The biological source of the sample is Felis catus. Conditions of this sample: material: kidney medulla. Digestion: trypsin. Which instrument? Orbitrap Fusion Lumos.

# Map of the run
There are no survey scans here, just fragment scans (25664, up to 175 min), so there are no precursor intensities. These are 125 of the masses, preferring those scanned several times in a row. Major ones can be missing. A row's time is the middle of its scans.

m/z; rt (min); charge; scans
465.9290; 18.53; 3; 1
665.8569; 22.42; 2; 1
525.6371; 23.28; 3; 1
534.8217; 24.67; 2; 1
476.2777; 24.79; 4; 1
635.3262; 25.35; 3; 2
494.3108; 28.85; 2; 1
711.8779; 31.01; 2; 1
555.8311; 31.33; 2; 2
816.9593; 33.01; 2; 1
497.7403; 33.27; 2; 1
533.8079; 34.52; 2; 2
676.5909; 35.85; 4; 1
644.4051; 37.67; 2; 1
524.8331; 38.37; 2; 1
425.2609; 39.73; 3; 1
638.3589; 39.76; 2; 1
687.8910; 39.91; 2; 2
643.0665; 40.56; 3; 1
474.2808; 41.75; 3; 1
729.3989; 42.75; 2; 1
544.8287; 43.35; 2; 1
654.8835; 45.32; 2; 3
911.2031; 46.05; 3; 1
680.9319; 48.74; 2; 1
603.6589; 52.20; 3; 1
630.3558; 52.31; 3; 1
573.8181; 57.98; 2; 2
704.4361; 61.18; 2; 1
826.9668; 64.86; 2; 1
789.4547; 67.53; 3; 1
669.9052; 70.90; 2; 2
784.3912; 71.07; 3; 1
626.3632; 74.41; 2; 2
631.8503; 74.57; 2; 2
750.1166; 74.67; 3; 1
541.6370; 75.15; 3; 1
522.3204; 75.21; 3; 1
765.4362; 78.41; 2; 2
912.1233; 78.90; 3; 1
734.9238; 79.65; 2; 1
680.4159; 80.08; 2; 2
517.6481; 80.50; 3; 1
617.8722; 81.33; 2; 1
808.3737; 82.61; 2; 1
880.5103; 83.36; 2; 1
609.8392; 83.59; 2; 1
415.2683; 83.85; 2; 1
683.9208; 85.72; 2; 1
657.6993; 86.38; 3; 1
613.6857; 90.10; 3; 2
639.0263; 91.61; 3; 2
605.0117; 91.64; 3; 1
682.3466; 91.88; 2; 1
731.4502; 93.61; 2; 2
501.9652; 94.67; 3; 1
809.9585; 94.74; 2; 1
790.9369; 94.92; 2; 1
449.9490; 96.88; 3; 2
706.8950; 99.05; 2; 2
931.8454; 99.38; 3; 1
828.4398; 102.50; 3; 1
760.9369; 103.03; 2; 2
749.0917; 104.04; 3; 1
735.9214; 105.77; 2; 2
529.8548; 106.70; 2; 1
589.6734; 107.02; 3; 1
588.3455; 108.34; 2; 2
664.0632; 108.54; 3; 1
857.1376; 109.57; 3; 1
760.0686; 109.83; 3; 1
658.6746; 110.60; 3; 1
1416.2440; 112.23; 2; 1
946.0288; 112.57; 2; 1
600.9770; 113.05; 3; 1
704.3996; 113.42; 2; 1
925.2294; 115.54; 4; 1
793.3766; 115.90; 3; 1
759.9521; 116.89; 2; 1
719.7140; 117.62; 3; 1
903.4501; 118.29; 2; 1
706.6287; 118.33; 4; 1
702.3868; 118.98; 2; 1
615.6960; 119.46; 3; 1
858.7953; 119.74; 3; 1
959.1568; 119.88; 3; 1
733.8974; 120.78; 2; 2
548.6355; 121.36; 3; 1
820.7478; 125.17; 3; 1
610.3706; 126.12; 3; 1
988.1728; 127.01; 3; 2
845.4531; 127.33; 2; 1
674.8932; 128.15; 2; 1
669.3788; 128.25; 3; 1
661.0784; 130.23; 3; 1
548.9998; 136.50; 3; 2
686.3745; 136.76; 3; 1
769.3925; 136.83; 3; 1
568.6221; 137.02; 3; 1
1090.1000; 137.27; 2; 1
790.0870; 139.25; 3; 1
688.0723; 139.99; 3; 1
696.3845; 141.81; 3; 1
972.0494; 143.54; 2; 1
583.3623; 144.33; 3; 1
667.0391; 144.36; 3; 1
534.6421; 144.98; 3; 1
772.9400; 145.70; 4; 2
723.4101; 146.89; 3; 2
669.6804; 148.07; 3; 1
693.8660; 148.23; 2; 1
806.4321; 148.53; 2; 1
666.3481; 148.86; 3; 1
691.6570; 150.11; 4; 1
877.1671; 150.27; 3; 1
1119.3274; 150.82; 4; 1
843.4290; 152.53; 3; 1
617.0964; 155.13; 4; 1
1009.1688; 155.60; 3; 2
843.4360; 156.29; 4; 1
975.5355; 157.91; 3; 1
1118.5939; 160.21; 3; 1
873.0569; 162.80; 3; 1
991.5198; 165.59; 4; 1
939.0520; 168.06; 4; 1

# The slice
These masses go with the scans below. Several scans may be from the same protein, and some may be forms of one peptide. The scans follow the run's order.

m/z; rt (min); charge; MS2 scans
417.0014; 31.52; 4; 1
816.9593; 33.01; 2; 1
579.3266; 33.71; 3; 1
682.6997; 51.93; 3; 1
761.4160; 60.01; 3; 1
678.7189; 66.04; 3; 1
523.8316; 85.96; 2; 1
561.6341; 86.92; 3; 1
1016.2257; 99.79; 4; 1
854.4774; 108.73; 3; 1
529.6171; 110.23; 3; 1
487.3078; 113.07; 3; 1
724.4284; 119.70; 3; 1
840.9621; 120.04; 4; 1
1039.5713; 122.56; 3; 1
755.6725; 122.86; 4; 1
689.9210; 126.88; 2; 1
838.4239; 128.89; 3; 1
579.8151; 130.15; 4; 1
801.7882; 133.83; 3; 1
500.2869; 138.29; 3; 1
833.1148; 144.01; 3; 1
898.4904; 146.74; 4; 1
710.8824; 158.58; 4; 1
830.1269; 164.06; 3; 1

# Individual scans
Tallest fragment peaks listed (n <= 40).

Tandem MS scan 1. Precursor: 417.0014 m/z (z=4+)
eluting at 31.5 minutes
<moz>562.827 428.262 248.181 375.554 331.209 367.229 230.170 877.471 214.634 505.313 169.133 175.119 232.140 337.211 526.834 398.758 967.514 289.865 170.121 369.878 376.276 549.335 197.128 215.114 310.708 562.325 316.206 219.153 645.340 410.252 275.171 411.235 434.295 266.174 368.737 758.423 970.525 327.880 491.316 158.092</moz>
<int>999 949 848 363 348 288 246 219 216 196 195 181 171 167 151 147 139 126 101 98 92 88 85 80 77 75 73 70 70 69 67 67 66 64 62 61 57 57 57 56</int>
Fragment ions:
mz,ion
175.119,y(1) +R
232.140,y(2) +G
331.209,y(3) +V
428.262,y(4) +P
214.634,y(4)^2
505.313,b(9)^2
562.827,b(10)^2 +D
158.092,y(1)-NH3
215.114,y(2)-NH3
410.252,y(4)-H2O
411.235,y(4)-NH3
967.514,y(9)-NH3
169.133,int(PV-CO)
197.128,int(PV)
Assignment: GILRQITLNDLPVGR
Estimated confidence: fairly confident, 90%

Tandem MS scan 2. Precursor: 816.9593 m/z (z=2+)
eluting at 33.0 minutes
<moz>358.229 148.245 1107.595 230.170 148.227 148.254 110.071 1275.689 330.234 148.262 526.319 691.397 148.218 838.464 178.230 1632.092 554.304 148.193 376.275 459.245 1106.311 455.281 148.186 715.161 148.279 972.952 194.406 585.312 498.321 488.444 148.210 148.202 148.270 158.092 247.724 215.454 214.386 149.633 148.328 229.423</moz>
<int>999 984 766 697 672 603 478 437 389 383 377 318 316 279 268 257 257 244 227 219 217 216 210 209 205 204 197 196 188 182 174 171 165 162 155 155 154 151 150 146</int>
Fragment ions:
mz,ion
376.275,y(1) +K[TMT6plex]
691.397,y(5)
838.464,y(6) +F
1107.595,y(9) +PAT
554.304,y(9)^2
1275.689,y(11) +PA
358.229,b(1) +[TMT6plex]-Q
455.281,b(2) +P
526.319,b(3) +A
330.234,a(1)
498.321,a(3)
230.170,cleaved tag
Assignment: [TMT6plex]-QPAPATFGGSNK[TMT6plex]
Estimated confidence: confident, 99%

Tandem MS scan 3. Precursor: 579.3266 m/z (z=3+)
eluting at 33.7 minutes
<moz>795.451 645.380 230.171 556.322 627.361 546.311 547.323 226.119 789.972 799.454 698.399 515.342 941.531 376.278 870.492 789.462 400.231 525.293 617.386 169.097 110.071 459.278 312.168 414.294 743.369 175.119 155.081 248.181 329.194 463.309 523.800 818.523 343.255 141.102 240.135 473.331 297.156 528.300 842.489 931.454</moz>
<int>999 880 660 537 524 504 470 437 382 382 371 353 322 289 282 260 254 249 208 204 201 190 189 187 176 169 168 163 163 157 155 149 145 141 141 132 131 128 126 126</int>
Fragment ions:
mz,ion
175.119,y(1) +R
329.194,y(3) +PG
400.231,y(4) +A
556.322,y(6) +GV
627.361,y(7) +A
698.399,y(8) +A
795.451,y(9) +P
546.311,b(3) +[TMT6plex]-NTT
645.380,b(4) +V
799.454,b(6) +PG
870.492,b(7) +A
941.531,b(8) +A
312.168,y(3)-NH3
528.300,b(3)-H2O
617.386,a(4)
141.102,int(AP-CO)
155.081,int(PG)
169.097,int(AP)
226.119,int(PGA)
240.135,int(AAP)
297.156,int(PGAA)
230.171,cleaved tag
Assignment: [TMT6plex]-NTTVPGAAPAAGVAPGR
Estimated confidence: confident, 99%

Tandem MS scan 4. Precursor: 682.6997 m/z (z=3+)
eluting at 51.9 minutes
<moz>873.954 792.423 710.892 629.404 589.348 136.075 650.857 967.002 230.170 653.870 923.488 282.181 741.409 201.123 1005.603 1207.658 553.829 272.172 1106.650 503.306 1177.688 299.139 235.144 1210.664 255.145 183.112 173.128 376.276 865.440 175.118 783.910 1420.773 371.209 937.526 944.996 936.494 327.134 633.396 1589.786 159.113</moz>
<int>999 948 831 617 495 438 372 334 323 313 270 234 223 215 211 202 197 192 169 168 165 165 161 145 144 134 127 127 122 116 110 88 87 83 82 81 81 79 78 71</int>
Fragment ions:
mz,ion
175.118,y(1) +R
272.172,y(2) +P
1005.603,y(7)
503.306,y(7)^2
1106.650,y(8) +T
553.829,y(8)^2
1177.688,y(9) +A
589.348,y(9)^2
653.870,y(10)^2 +E
1420.773,y(11) +N
710.892,y(11)^2
792.423,y(12)^2 +Y
873.954,y(13)^2 +Y
923.488,y(14)^2 +V
967.002,y(15)^2 +S
201.123,b(2) +IS
936.494,b(15)^2
255.145,y(2)-NH3
783.910,y(12)-NH3^2
865.440,y(13)-NH3^2
183.112,b(2)-H2O
282.181,b(3)-H2O
173.128,a(2)
299.139,int(YY-CO)
327.134,int(YY)
136.075,imm. Y
230.170,cleaved tag
Assignment: ISVYYNEATGGK[TMT6plex]YVPR
Estimated confidence: confident, 99%

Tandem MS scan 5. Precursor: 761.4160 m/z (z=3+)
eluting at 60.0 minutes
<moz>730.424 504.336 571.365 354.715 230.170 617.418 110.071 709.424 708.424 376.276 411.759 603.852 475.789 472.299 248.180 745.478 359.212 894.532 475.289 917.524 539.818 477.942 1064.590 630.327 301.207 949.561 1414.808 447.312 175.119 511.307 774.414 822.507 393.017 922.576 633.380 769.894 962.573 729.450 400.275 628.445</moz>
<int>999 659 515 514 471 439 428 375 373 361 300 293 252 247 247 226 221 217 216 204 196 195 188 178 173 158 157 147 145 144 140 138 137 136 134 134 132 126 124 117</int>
Fragment ions:
mz,ion
376.276,y(1) +K[TMT6plex]
447.312,y(2) +A
504.336,y(3) +G
617.418,y(4) +I
745.478,y(5) +Q
917.524,y(7) +GN[Deamidated]
359.212,b(1) +[TMT6plex]-E
472.299,b(2) +I
571.365,b(3) +V
708.424,b(4) +H
354.715,b(4)^2
949.561,b(6) +LQ
475.289,b(6)^2
110.071,imm. H
230.170,cleaved tag
475.789,b(6)^2+i
Assignment: [TMT6plex]-EIVHLQAGQC[Carbamidomethyl]GN[Deamidated]QIGAK[TMT6plex]
Estimated confidence: fairly confident, 95%

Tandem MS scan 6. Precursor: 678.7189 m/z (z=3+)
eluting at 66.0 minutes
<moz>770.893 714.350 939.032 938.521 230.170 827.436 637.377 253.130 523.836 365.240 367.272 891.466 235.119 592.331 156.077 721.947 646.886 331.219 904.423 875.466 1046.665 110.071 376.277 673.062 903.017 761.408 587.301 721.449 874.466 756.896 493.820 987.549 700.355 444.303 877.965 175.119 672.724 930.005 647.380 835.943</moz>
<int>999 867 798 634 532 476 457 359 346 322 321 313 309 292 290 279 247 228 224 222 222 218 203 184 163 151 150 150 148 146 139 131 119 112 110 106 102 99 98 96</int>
Fragment ions:
mz,ion
376.277,y(1) +K[TMT6plex]
493.820,y(7)^2
637.377,y(10)^2 +GTE
331.219,b(1) +[TMT6plex]-T
444.303,b(2) +I
761.408,b(5) +AMD
230.170,cleaved tag
Assignment: [TMT6plex]-TIAMDGTEGLVRGQK[TMT6plex]
Estimated confidence: fairly confident, 90%

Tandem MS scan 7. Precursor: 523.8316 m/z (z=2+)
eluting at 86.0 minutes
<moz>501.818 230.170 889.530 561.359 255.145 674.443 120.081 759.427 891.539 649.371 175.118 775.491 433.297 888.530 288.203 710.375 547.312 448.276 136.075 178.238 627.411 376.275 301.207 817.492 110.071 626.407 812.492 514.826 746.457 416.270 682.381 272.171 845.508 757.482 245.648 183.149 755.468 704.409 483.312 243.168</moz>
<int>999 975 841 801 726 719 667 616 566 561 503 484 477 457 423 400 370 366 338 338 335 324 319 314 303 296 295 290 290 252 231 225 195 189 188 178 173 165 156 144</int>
Fragment ions:
mz,ion
175.118,y(1) +R
272.171,y(2) +P
746.457,y(6)
301.207,b(1) +[TMT6plex]-A
448.276,b(2) +F
561.359,b(3) +L
674.443,b(4) +L
775.491,b(5) +T
255.145,y(2)-NH3
757.482,b(5)-H2O
514.826,precursor-H2O^2
120.081,imm. F
230.170,cleaved tag
Assignment: [TMT6plex]-AFLLTPR
Estimated confidence: fairly confident, 85%

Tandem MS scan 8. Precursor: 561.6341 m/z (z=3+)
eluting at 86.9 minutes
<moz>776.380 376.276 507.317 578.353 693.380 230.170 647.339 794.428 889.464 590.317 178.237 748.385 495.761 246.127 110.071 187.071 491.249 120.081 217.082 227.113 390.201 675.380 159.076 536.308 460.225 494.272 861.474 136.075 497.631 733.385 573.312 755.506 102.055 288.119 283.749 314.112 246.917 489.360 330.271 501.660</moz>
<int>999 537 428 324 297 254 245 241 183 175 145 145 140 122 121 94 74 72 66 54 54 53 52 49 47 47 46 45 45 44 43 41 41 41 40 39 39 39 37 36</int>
Fragment ions:
mz,ion
376.276,y(1) +K[TMT6plex]
507.317,y(2) +M
578.353,y(3) +A
693.380,y(4) +D
794.428,y(5) +T
390.201,b(1) +[TMT6plex]-C[Carbamidomethyl]
491.249,b(2) +T
590.317,b(3) +V
647.339,b(4) +G
776.380,b(5) +E
889.464,b(6) +I
748.385,a(5)
861.474,a(6)
159.076,int(GE-CO)
187.071,int(GE)
217.082,int(TD)
288.119,int(TDA)
102.055,imm. E
230.170,cleaved tag
Assignment: [TMT6plex]-C[Carbamidomethyl]TVGEITDAMK[TMT6plex]
Estimated confidence: confident, 99%

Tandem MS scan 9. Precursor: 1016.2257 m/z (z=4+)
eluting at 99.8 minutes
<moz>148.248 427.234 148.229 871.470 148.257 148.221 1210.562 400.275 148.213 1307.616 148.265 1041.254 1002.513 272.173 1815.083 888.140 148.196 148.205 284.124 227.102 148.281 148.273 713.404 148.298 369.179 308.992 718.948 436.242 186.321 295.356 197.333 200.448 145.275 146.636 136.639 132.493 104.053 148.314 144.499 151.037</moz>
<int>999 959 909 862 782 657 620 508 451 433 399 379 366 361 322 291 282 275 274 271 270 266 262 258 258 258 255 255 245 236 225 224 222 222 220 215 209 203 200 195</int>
Fragment ions:
mz,ion
272.173,y(2) +PR
1210.562,y(10)
400.275,b(2) +[TMT6plex]-AV
713.404,b(5) +PTD
871.470,b(7) +SA
1002.513,b(8) +M
284.124,int(PEG)
104.053,imm. M
Assignment: [TMT6plex]-AVPTDSAMEASC[Carbamidomethyl]PEGPSNPEASLGPGLPSHEQC[Carbamidomethyl]TVPR
Estimated confidence: tentative, 60%

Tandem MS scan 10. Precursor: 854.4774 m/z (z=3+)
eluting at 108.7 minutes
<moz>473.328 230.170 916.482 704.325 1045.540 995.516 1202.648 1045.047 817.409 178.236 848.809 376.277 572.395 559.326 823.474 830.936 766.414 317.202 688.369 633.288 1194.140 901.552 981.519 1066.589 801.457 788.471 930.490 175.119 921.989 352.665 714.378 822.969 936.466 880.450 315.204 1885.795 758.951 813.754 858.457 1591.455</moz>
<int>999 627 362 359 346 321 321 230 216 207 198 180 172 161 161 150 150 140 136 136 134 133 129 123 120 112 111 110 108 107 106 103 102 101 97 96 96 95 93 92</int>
Fragment ions:
mz,ion
376.277,y(1) +K[TMT6plex]
473.328,y(2) +P
572.395,y(3) +V
788.471,y(5) +SE
901.552,y(6) +L
758.951,y(9)^2 +K[TMT6plex]EE
823.474,y(10)^2 +E
317.202,b(1) +[TMT6plex]-S
559.326,b(3) +LE
688.369,b(4) +E
801.457,b(5) +I
916.482,b(6) +D
766.414,b(9)^2 +EK[TMT6plex]E
830.936,b(10)^2 +E
995.516,b(13)^2 +LSE
1045.047,b(14)^2 +V
921.989,b(12)-H2O^2
848.809,precursor-NH3^3
230.170,cleaved tag
Assignment: [TMT6plex]-SLEEIDEK[TMT6plex]EELSEVPK[TMT6plex]
Estimated confidence: confident, 99%

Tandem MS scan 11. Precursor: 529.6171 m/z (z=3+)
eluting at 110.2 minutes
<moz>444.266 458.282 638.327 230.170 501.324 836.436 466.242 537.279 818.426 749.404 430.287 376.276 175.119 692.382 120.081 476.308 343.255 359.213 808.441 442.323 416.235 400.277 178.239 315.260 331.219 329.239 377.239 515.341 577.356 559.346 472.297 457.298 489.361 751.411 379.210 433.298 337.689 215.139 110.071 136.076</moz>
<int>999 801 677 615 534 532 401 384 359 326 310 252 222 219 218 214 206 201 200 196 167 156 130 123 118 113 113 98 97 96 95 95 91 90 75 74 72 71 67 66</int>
Fragment ions:
mz,ion
175.119,y(1) +R
379.210,y(3) +GF
466.242,y(4) +S
537.279,y(5) +A
638.327,y(6) +T
751.411,y(7) +L
377.239,b(1) +[TMT6plex]-F
476.308,b(2) +V
577.356,b(3) +T
692.382,b(4) +D
749.404,b(5) +G
836.436,b(6) +S
559.346,b(3)-H2O
818.426,b(6)-H2O
808.441,a(6)
215.139,int(LT)
120.081,imm. F
230.170,cleaved tag
Assignment: [TMT6plex]-FVTDGSLTASGFR
Estimated confidence: confident, 99%

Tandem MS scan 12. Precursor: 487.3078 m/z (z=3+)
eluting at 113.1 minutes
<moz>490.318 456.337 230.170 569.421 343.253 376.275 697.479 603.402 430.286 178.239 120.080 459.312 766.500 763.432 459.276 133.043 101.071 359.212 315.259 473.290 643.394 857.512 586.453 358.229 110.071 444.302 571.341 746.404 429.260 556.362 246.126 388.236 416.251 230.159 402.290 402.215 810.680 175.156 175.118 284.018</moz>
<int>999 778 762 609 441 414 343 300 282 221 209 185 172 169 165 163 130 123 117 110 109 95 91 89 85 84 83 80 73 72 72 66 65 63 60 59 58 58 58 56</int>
Fragment ions:
mz,ion
376.275,y(1) +K[TMT6plex]
490.318,y(2) +N
603.402,y(3) +L
763.432,y(4) +C[Carbamidomethyl]
343.253,b(1) +[TMT6plex]-I
456.337,b(2) +I
569.421,b(3) +L
697.479,b(4) +Q
857.512,b(5) +C[Carbamidomethyl]
473.290,y(2)-NH3
746.404,y(4)-NH3
315.259,a(1)
101.071,imm. Q
133.043,imm. C(cam)
230.170,cleaved tag
Assignment: [TMT6plex]-IILQC[Carbamidomethyl]LNK[TMT6plex]
Estimated confidence: confident, 99%

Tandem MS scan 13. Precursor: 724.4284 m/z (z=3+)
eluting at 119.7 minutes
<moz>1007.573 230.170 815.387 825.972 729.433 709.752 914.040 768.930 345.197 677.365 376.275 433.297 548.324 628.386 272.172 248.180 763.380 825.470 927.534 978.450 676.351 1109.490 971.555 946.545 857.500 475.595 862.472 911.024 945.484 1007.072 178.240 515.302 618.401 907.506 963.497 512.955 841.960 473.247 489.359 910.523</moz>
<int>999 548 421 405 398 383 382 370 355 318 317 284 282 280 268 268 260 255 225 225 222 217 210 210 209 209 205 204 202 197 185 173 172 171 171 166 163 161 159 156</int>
Fragment ions:
mz,ion
376.275,y(1) +K[TMT6plex]
489.359,y(2) +L
618.401,y(3) +E
862.472,y(5) +DE
857.500,y(13)^2
914.040,y(14)^2 +L
345.197,b(1) +[TMT6plex]-D
515.302,b(3) +LG
628.386,b(4) +I
729.433,b(5) +T
927.534,b(7) +PT
841.960,b(13)^2
768.930,b(12)-NH3^2
230.170,cleaved tag
Assignment: [TMT6plex]-DLGITPTIIRDEELK[TMT6plex]
Estimated confidence: confident, 99%

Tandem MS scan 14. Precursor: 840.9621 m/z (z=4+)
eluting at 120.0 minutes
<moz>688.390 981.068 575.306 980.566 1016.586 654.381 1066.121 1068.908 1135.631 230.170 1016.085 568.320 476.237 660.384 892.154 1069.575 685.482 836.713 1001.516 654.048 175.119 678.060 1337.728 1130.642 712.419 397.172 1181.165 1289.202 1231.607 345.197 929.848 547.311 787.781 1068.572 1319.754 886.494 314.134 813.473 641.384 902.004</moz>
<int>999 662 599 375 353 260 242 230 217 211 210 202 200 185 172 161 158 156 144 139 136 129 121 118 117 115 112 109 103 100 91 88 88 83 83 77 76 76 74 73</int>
Fragment ions:
mz,ion
175.119,y(1) +R
1135.631,y(7)
568.320,y(7)^2
1319.754,y(9) +AI
660.384,y(9)^2
980.566,y(13)^2
654.048,y(13)^3
1016.085,y(14)^2 +A
345.197,b(1) +[TMT6plex]-D
476.237,b(2) +M
575.306,b(3) +V
688.390,b(4) +L
886.494,b(6) +PT
1001.516,b(7) +D
1231.607,b(9) +TE
547.311,a(3)
836.713,precursor-NH3^4
314.134,int(PTD)
641.384,int(PAK[TMT6plex]D)
712.419,int(PAK[TMT6plex]DA)
230.170,cleaved tag
654.381,y(13)^3+i
981.068,y(13)^2+i
1016.586,y(14)^2+i
Assignment: [TMT6plex]-DMVLPTDTEVAPAK[TMT6plex]DAIPFK[TMT6plex]ETER
Estimated confidence: confident, 99%

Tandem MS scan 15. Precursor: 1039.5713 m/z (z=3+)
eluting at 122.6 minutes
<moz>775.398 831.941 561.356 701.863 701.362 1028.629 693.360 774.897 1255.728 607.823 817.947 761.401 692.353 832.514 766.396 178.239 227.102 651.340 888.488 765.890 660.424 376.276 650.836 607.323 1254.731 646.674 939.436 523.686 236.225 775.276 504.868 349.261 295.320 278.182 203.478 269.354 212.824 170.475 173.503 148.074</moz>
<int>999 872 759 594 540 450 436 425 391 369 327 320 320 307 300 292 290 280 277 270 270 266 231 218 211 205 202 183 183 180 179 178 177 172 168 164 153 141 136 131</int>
Fragment ions: no ion series assigned
Assignment: none found

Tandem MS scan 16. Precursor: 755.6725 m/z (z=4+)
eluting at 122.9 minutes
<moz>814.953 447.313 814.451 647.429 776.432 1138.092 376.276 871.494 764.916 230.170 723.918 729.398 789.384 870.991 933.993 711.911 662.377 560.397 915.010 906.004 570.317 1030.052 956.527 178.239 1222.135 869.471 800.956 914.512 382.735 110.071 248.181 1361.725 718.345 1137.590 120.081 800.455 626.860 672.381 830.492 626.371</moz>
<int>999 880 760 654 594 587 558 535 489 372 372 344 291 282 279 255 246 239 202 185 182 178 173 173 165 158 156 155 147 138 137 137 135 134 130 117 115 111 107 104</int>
Fragment ions:
mz,ion
376.276,y(1) +K[TMT6plex]
447.313,y(2) +A
560.397,y(3) +L
647.429,y(4) +S
718.345,b(4)
789.384,b(5) +A
729.398,b(9)^2
764.916,b(10)^2 +A
814.451,b(11)^2 +V
870.991,b(12)^2 +L
914.512,b(13)^2 +S
1137.590,b(17)^2
906.004,b(13)-NH3^2
956.527,b(14)-NH3^2
1222.135,b(19)-NH3^2
230.170,cleaved tag
814.953,b(11)^2+i
871.494,b(12)^2+i
915.010,b(13)^2+i
Assignment: [TMT6plex]-ETEEAPVK[TMT6plex]DAVLSTETDVSLAK[TMT6plex]
Estimated confidence: confident, 99%

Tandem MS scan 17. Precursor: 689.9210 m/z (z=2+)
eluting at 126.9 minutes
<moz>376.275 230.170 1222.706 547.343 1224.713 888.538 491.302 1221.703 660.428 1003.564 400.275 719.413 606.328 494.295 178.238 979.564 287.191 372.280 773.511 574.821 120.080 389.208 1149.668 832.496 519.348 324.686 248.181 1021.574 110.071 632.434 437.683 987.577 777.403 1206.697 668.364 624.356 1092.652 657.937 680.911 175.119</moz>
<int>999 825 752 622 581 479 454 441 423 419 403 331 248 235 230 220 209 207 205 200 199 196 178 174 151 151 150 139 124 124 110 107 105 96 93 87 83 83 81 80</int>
Fragment ions:
mz,ion
376.275,y(1) +K[TMT6plex]
491.302,y(2) +D
606.328,y(3) +D
719.413,y(4) +I
832.496,y(5) +I
979.564,y(6) +F
1092.652,y(7) +L
287.191,b(1) +[TMT6plex]-G
400.275,b(2) +L
547.343,b(3) +F
660.428,b(4) +I
773.511,b(5) +I
888.538,b(6) +D
1003.564,b(7) +D
372.280,a(2)
519.348,a(3)
632.434,a(4)
680.911,precursor-H2O^2
120.080,imm. F
230.170,cleaved tag
Assignment: [TMT6plex]-GLFIIDDK[TMT6plex]
Estimated confidence: confident, 99%

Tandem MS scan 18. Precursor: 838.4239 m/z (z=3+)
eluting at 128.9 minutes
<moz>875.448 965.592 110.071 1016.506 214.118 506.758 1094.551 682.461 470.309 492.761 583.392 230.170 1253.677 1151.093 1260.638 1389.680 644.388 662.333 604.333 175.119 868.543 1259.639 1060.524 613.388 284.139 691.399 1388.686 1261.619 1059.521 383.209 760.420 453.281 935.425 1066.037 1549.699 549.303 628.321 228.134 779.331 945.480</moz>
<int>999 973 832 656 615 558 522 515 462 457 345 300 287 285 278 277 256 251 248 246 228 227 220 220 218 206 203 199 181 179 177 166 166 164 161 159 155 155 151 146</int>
Fragment ions:
mz,ion
175.119,y(1) +R
644.388,y(5)
945.480,y(8) +GED
1059.521,y(9) +N
1259.639,y(11) +SI
1388.686,y(12) +E
604.333,b(3) +[TMT6plex]-TIC[Carbamidomethyl]
760.420,b(5) +VG
875.448,b(6) +D
506.758,b(7)^2 +H
662.333,b(10)-H2O^2
110.071,imm. H
230.170,cleaved tag
1060.524,y(9)+i
1260.638,y(11)+i
1389.680,y(12)+i
Assignment: [TMT6plex]-TIC[Carbamidomethyl]VGDHIESINGEDIIGWR
Estimated confidence: confident, 99%

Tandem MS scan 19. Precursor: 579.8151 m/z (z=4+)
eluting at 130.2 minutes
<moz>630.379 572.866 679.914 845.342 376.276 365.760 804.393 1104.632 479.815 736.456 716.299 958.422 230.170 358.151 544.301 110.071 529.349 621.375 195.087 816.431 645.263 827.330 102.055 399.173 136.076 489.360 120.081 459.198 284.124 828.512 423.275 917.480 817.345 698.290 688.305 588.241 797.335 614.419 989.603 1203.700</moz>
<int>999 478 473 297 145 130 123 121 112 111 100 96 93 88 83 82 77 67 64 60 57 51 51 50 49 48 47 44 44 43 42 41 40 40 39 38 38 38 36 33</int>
Fragment ions:
mz,ion
376.276,y(1) +K[TMT6plex]
365.760,y(4)^2 +VVR
423.275,y(5)^2 +D
479.815,y(6)^2 +L
529.349,y(7)^2 +V
572.866,y(8)^2 +S
630.379,y(9)^2 +D
679.914,y(10)^2 +V
736.456,y(11)^2 +L
195.087,b(2) +GH
358.151,b(3) +Y
459.198,b(4) +T
588.241,b(5) +E
645.263,b(6) +G
716.299,b(7) +A
845.342,b(8) +E
958.422,b(9) +L
614.419,y(3)-NH3
828.512,y(5)-NH3
621.375,y(9)-H2O^2
698.290,b(7)-H2O
827.330,b(8)-H2O
688.305,a(7)
817.345,a(8)
102.055,imm. E
110.071,imm. H
136.076,imm. Y
230.170,cleaved tag
Assignment: GHYTEGAELVDSVLDVVRK[TMT6plex]
Estimated confidence: confident, 99%

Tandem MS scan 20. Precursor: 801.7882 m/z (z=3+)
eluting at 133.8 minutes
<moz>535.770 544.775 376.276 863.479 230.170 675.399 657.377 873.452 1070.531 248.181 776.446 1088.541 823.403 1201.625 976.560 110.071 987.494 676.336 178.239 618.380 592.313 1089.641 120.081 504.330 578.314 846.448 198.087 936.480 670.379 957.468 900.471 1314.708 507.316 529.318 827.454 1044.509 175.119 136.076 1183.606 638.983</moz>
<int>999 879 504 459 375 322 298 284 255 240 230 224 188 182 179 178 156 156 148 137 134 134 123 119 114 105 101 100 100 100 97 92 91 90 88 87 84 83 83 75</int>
Fragment ions:
mz,ion
376.276,y(1) +K[TMT6plex]
504.330,y(2) +Q
618.380,y(3) +N
675.399,y(4) +G
776.446,y(5) +T
863.479,y(6) +S
976.560,y(7) +L
1089.641,y(8) +I
529.318,b(3) +[TMT6plex]-ADL
657.377,b(4) +Q
873.452,b(6) +SE
987.494,b(7) +N
1088.541,b(8) +T
1201.625,b(9) +L
1314.708,b(10) +L
846.448,y(6)-NH3
1070.531,b(8)-H2O
1183.606,b(9)-H2O
230.170,cleaved tag
Assignment: [TMT6plex]-ADLQSENTLLILSTGNQK[TMT6plex]
Estimated confidence: confident, 99%

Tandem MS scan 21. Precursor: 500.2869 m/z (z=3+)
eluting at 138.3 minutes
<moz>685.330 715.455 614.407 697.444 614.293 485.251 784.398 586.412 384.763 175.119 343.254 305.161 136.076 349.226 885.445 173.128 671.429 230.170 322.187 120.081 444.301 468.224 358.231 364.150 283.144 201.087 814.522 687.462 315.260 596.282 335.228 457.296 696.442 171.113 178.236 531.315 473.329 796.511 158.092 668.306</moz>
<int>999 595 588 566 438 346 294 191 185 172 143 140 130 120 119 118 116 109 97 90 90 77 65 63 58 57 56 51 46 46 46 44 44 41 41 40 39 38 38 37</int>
Fragment ions:
mz,ion
175.119,y(1) +R
322.187,y(2) +F
485.251,y(3) +Y
614.293,y(4) +E
685.330,y(5) +A
784.398,y(6) +V
885.445,y(7) +T
343.254,b(1) +[TMT6plex]-L
444.301,b(2) +T
614.407,b(4) +GL
715.455,b(5) +T
814.522,b(6) +V
158.092,y(1)-NH3
305.161,y(2)-NH3
468.224,y(3)-NH3
596.282,y(4)-H2O
668.306,y(5)-NH3
697.444,b(5)-H2O
796.511,b(6)-H2O
315.260,a(1)
473.329,a(3)
586.412,a(4)
687.462,a(5)
171.113,int(GL)
201.087,int(AE)
364.150,int(AEY)
120.081,imm. F
136.076,imm. Y
230.170,cleaved tag
Assignment: [TMT6plex]-LTGLTVAEYFR
Estimated confidence: confident, 99%

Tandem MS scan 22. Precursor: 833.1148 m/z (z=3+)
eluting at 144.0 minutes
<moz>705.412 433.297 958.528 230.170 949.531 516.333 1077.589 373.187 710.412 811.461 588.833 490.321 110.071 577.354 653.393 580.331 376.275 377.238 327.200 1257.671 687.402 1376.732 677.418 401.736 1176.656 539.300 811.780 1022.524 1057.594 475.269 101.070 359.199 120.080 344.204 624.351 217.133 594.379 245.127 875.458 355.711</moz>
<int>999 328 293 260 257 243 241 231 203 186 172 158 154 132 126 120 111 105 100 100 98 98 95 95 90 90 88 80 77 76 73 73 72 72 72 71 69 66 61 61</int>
Fragment ions:
mz,ion
376.275,y(1) +K[TMT6plex]
433.297,y(2) +G
580.331,y(3) +M[Oxidation]
359.199,y(4)^2 +H
875.458,y(6) +TG
1022.524,y(7) +F
377.238,b(1) +[TMT6plex]-F
490.321,b(2) +L
577.354,b(3) +S
705.412,b(4) +Q
949.531,b(6) +PF
1077.589,b(7) +Q
1176.656,b(8) +V
1376.732,b(10) +AE
516.333,y(3)-CH4SO
653.393,y(4)-CH4SO
327.200,y(4)-CH4SO^2
710.412,y(5)-CH4SO
811.461,y(6)-CH4SO
958.528,y(7)-CH4SO
1057.594,y(8)-CH4SO
1257.671,y(10)-CH4SO
687.402,b(4)-H2O
677.418,a(4)
811.780,precursor-CH4SO^3
217.133,int(PF-CO)
245.127,int(PF)
373.187,int(QPF)
101.070,imm. Q
110.071,imm. H
120.080,imm. F
230.170,cleaved tag
Assignment: [TMT6plex]-FLSQPFQVAEVFTGHM[Oxidation]GK[TMT6plex]
Estimated confidence: confident, 99%

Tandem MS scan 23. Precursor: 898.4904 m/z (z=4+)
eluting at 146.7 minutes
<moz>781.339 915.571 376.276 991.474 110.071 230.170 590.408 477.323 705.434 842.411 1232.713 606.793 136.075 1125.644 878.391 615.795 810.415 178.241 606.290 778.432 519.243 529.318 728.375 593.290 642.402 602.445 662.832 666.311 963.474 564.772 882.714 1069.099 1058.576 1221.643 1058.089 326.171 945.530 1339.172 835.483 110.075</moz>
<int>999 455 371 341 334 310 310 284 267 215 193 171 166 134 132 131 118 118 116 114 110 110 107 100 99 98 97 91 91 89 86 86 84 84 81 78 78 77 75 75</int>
Fragment ions:
mz,ion
376.276,y(1) +K[TMT6plex]
477.323,y(2) +T
590.408,y(3) +L
705.434,y(4) +D
915.571,y(6) +PL
519.243,b(2) +[TMT6plex]-C[Carbamidomethyl]E
666.311,b(3) +F
781.339,b(4) +D
878.391,b(5) +P
991.474,b(6) +L
564.772,b(7)^2 +H
728.375,b(10)^2 +TLL
606.290,b(8)-H2O^2
662.832,b(9)-H2O^2
963.474,a(6)
326.171,int(DPL)
110.071,imm. H
136.075,imm. Y
230.170,cleaved tag
606.793,b(8)-H2O^2+i
Assignment: [TMT6plex]-C[Carbamidomethyl]EFDPLHTLLLK[TMT6plex]DYQSQEPLDLTK[TMT6plex]
Estimated confidence: confident, 99%

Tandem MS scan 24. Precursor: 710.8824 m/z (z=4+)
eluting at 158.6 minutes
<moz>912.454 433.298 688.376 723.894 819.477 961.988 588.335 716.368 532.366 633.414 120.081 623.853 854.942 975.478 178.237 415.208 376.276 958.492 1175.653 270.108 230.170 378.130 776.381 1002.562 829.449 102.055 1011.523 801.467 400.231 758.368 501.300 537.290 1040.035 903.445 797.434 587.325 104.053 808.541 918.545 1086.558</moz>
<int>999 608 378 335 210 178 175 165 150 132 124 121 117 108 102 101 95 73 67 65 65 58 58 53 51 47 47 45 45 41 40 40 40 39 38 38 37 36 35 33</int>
Fragment ions:
mz,ion
376.276,y(1) +K[TMT6plex]
433.298,y(2) +G
532.366,y(3) +V
633.414,y(4) +T
819.477,y(6) +GE
918.545,y(7) +V
501.300,b(2) +[TMT6plex]-RD
1175.653,b(8)
588.335,b(8)^2
623.853,b(9)^2 +A
688.376,b(10)^2 +E
723.894,b(11)^2 +A
797.434,b(12)^2 +F
854.942,b(13)^2 +D
912.454,b(14)^2 +D
961.988,b(15)^2 +V
1011.523,b(16)^2 +V
1040.035,b(17)^2 +G
801.467,y(6)-H2O
903.445,b(14)-H2O^2
378.130,int(FDD)
102.055,imm. E
120.081,imm. F
230.170,cleaved tag
Assignment: [TMT6plex]-RDFIATLEAEAFDDVVGETVGK[TMT6plex]
Estimated confidence: confident, 99%

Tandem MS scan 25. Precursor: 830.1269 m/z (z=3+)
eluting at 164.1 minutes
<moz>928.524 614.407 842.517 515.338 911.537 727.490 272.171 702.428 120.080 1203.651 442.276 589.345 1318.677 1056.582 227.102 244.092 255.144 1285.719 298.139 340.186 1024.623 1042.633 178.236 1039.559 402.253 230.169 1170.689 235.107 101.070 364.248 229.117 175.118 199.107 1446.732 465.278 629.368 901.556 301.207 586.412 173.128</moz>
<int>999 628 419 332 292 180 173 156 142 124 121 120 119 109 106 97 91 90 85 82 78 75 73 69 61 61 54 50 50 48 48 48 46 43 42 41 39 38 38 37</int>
Fragment ions:
mz,ion
175.118,y(1) +R
272.171,y(2) +P
442.276,y(4) +GL
589.345,y(5) +F
702.428,y(6) +L
928.524,y(8) +PE
1056.582,y(9) +Q
1203.651,y(10) +F
1318.677,y(11) +D
1446.732,y(12) +Q
301.207,b(1) +[TMT6plex]-A
402.253,b(2) +T
515.338,b(3) +L
614.407,b(4) +V
727.490,b(5) +L
842.517,b(6) +D
1042.633,b(8) +SL
1170.689,b(9) +Q
1285.719,b(10) +D
255.144,y(2)-NH3
1039.559,y(9)-NH3
911.537,b(7)-H2O
1024.623,b(8)-H2O
586.412,a(4)
199.107,int(PE-CO)
227.102,int(PE)
229.117,int(LD)
244.092,int(QD)
340.186,int(PEL)
101.070,imm. Q
120.080,imm. F
230.169,cleaved tag
Assignment: [TMT6plex]-ATLVLDSLQDFQPELFGLPR
Estimated confidence: confident, 99%

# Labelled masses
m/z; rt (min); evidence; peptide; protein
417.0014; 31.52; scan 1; GILRQITLNDLPVGR; PRDX4
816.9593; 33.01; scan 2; [TMT6plex]-QPAPATFGGSNK[TMT6plex]; MAP4
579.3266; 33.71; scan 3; [TMT6plex]-NTTVPGAAPAAGVAPGR; MAP4
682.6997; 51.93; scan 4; ISVYYNEATGGK[TMT6plex]YVPR; TUBB
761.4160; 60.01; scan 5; [TMT6plex]-EIVHLQAGQC[Carbamidomethyl]GN[Deamidated]QIGAK[TMT6plex]; TUBB
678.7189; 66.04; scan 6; [TMT6plex]-TIAMDGTEGLVRGQK[TMT6plex]; ATP5F1B
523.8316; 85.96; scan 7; [TMT6plex]-AFLLTPR; APOM
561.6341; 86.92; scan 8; [TMT6plex]-C[Carbamidomethyl]TVGEITDAMK[TMT6plex]; MMUT
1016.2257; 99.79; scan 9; [TMT6plex]-AVPTDSAMEASC[Carbamidomethyl]PEGPSNPEASLGPGLPSHEQC[Carbamidomethyl]TVPR (uncertain); COBLL1, if the peptide is right
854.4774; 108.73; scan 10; [TMT6plex]-SLEEIDEK[TMT6plex]EELSEVPK[TMT6plex]; COBLL1
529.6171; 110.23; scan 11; [TMT6plex]-FVTDGSLTASGFR; CUBN
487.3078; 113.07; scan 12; [TMT6plex]-IILQC[Carbamidomethyl]LNK[TMT6plex]; NDUFS2
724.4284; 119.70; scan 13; [TMT6plex]-DLGITPTIIRDEELK[TMT6plex]; t-SNARE coiled-coil homology domain-containing protein (A0ABI7WK06)
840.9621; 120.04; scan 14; [TMT6plex]-DMVLPTDTEVAPAK[TMT6plex]DAIPFK[TMT6plex]ETER; MAP4
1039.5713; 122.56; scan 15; no label; -
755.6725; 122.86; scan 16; [TMT6plex]-ETEEAPVK[TMT6plex]DAVLSTETDVSLAK[TMT6plex]; MAP4
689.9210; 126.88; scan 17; [TMT6plex]-GLFIIDDK[TMT6plex]; PRDX4
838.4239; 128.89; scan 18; [TMT6plex]-TIC[Carbamidomethyl]VGDHIESINGEDIIGWR; GIPC2
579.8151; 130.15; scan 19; GHYTEGAELVDSVLDVVRK[TMT6plex]; TUBB
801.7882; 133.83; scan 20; [TMT6plex]-ADLQSENTLLILSTGNQK[TMT6plex]; ITGA1
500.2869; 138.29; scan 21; [TMT6plex]-LTGLTVAEYFR; ATP5F1B
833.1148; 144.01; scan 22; [TMT6plex]-FLSQPFQVAEVFTGHM[Oxidation]GK[TMT6plex]; ATP5F1B
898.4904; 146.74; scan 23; [TMT6plex]-C[Carbamidomethyl]EFDPLHTLLLK[TMT6plex]DYQSQEPLDLTK[TMT6plex]; COBLL1
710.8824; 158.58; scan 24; [TMT6plex]-RDFIATLEAEAFDDVVGETVGK[TMT6plex]; MAP4
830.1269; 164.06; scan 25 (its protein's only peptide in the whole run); [TMT6plex]-ATLVLDSLQDFQPELFGLPR; PUDP (rests on one peptide)

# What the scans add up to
- Scans 1 and 17: 2 peptides of thioredoxin-dependent peroxiredoxin (PRDX4, A0ABI7W0Z5). These scans cover residues 236-258 of its 306 residues.
- Scans 2, 3, 14, 16 and 24: 5 peptides of Microtubule-associated protein (MAP4, A0ABI8AQL9). These scans cover residues 23-44, 314-359, 710-721 and 855-871 of its 1134 residues.
- Scans 4, 5 and 19: 3 peptides of Tubulin beta chain (TUBB, A0ABI8A0U8). These scans cover residues 3-19, 47-62 and 104-122 of its 444 residues.
- Scans 6, 21 and 22: 3 peptides of ATP synthase subunit beta (ATP5F1B, A0ABI7XJT4). These scans cover residues 110-124, 284-294 and 463-480 of its 528 residues.
- Scans 10 and 23: 2 peptides of Cordon-bleu ubiquitin-like domain-containing protein (COBLL1, A0ABI7ZK83). These scans cover residues 256-279 and 545-560 of its 1258 residues. Scan 9 may belong here too.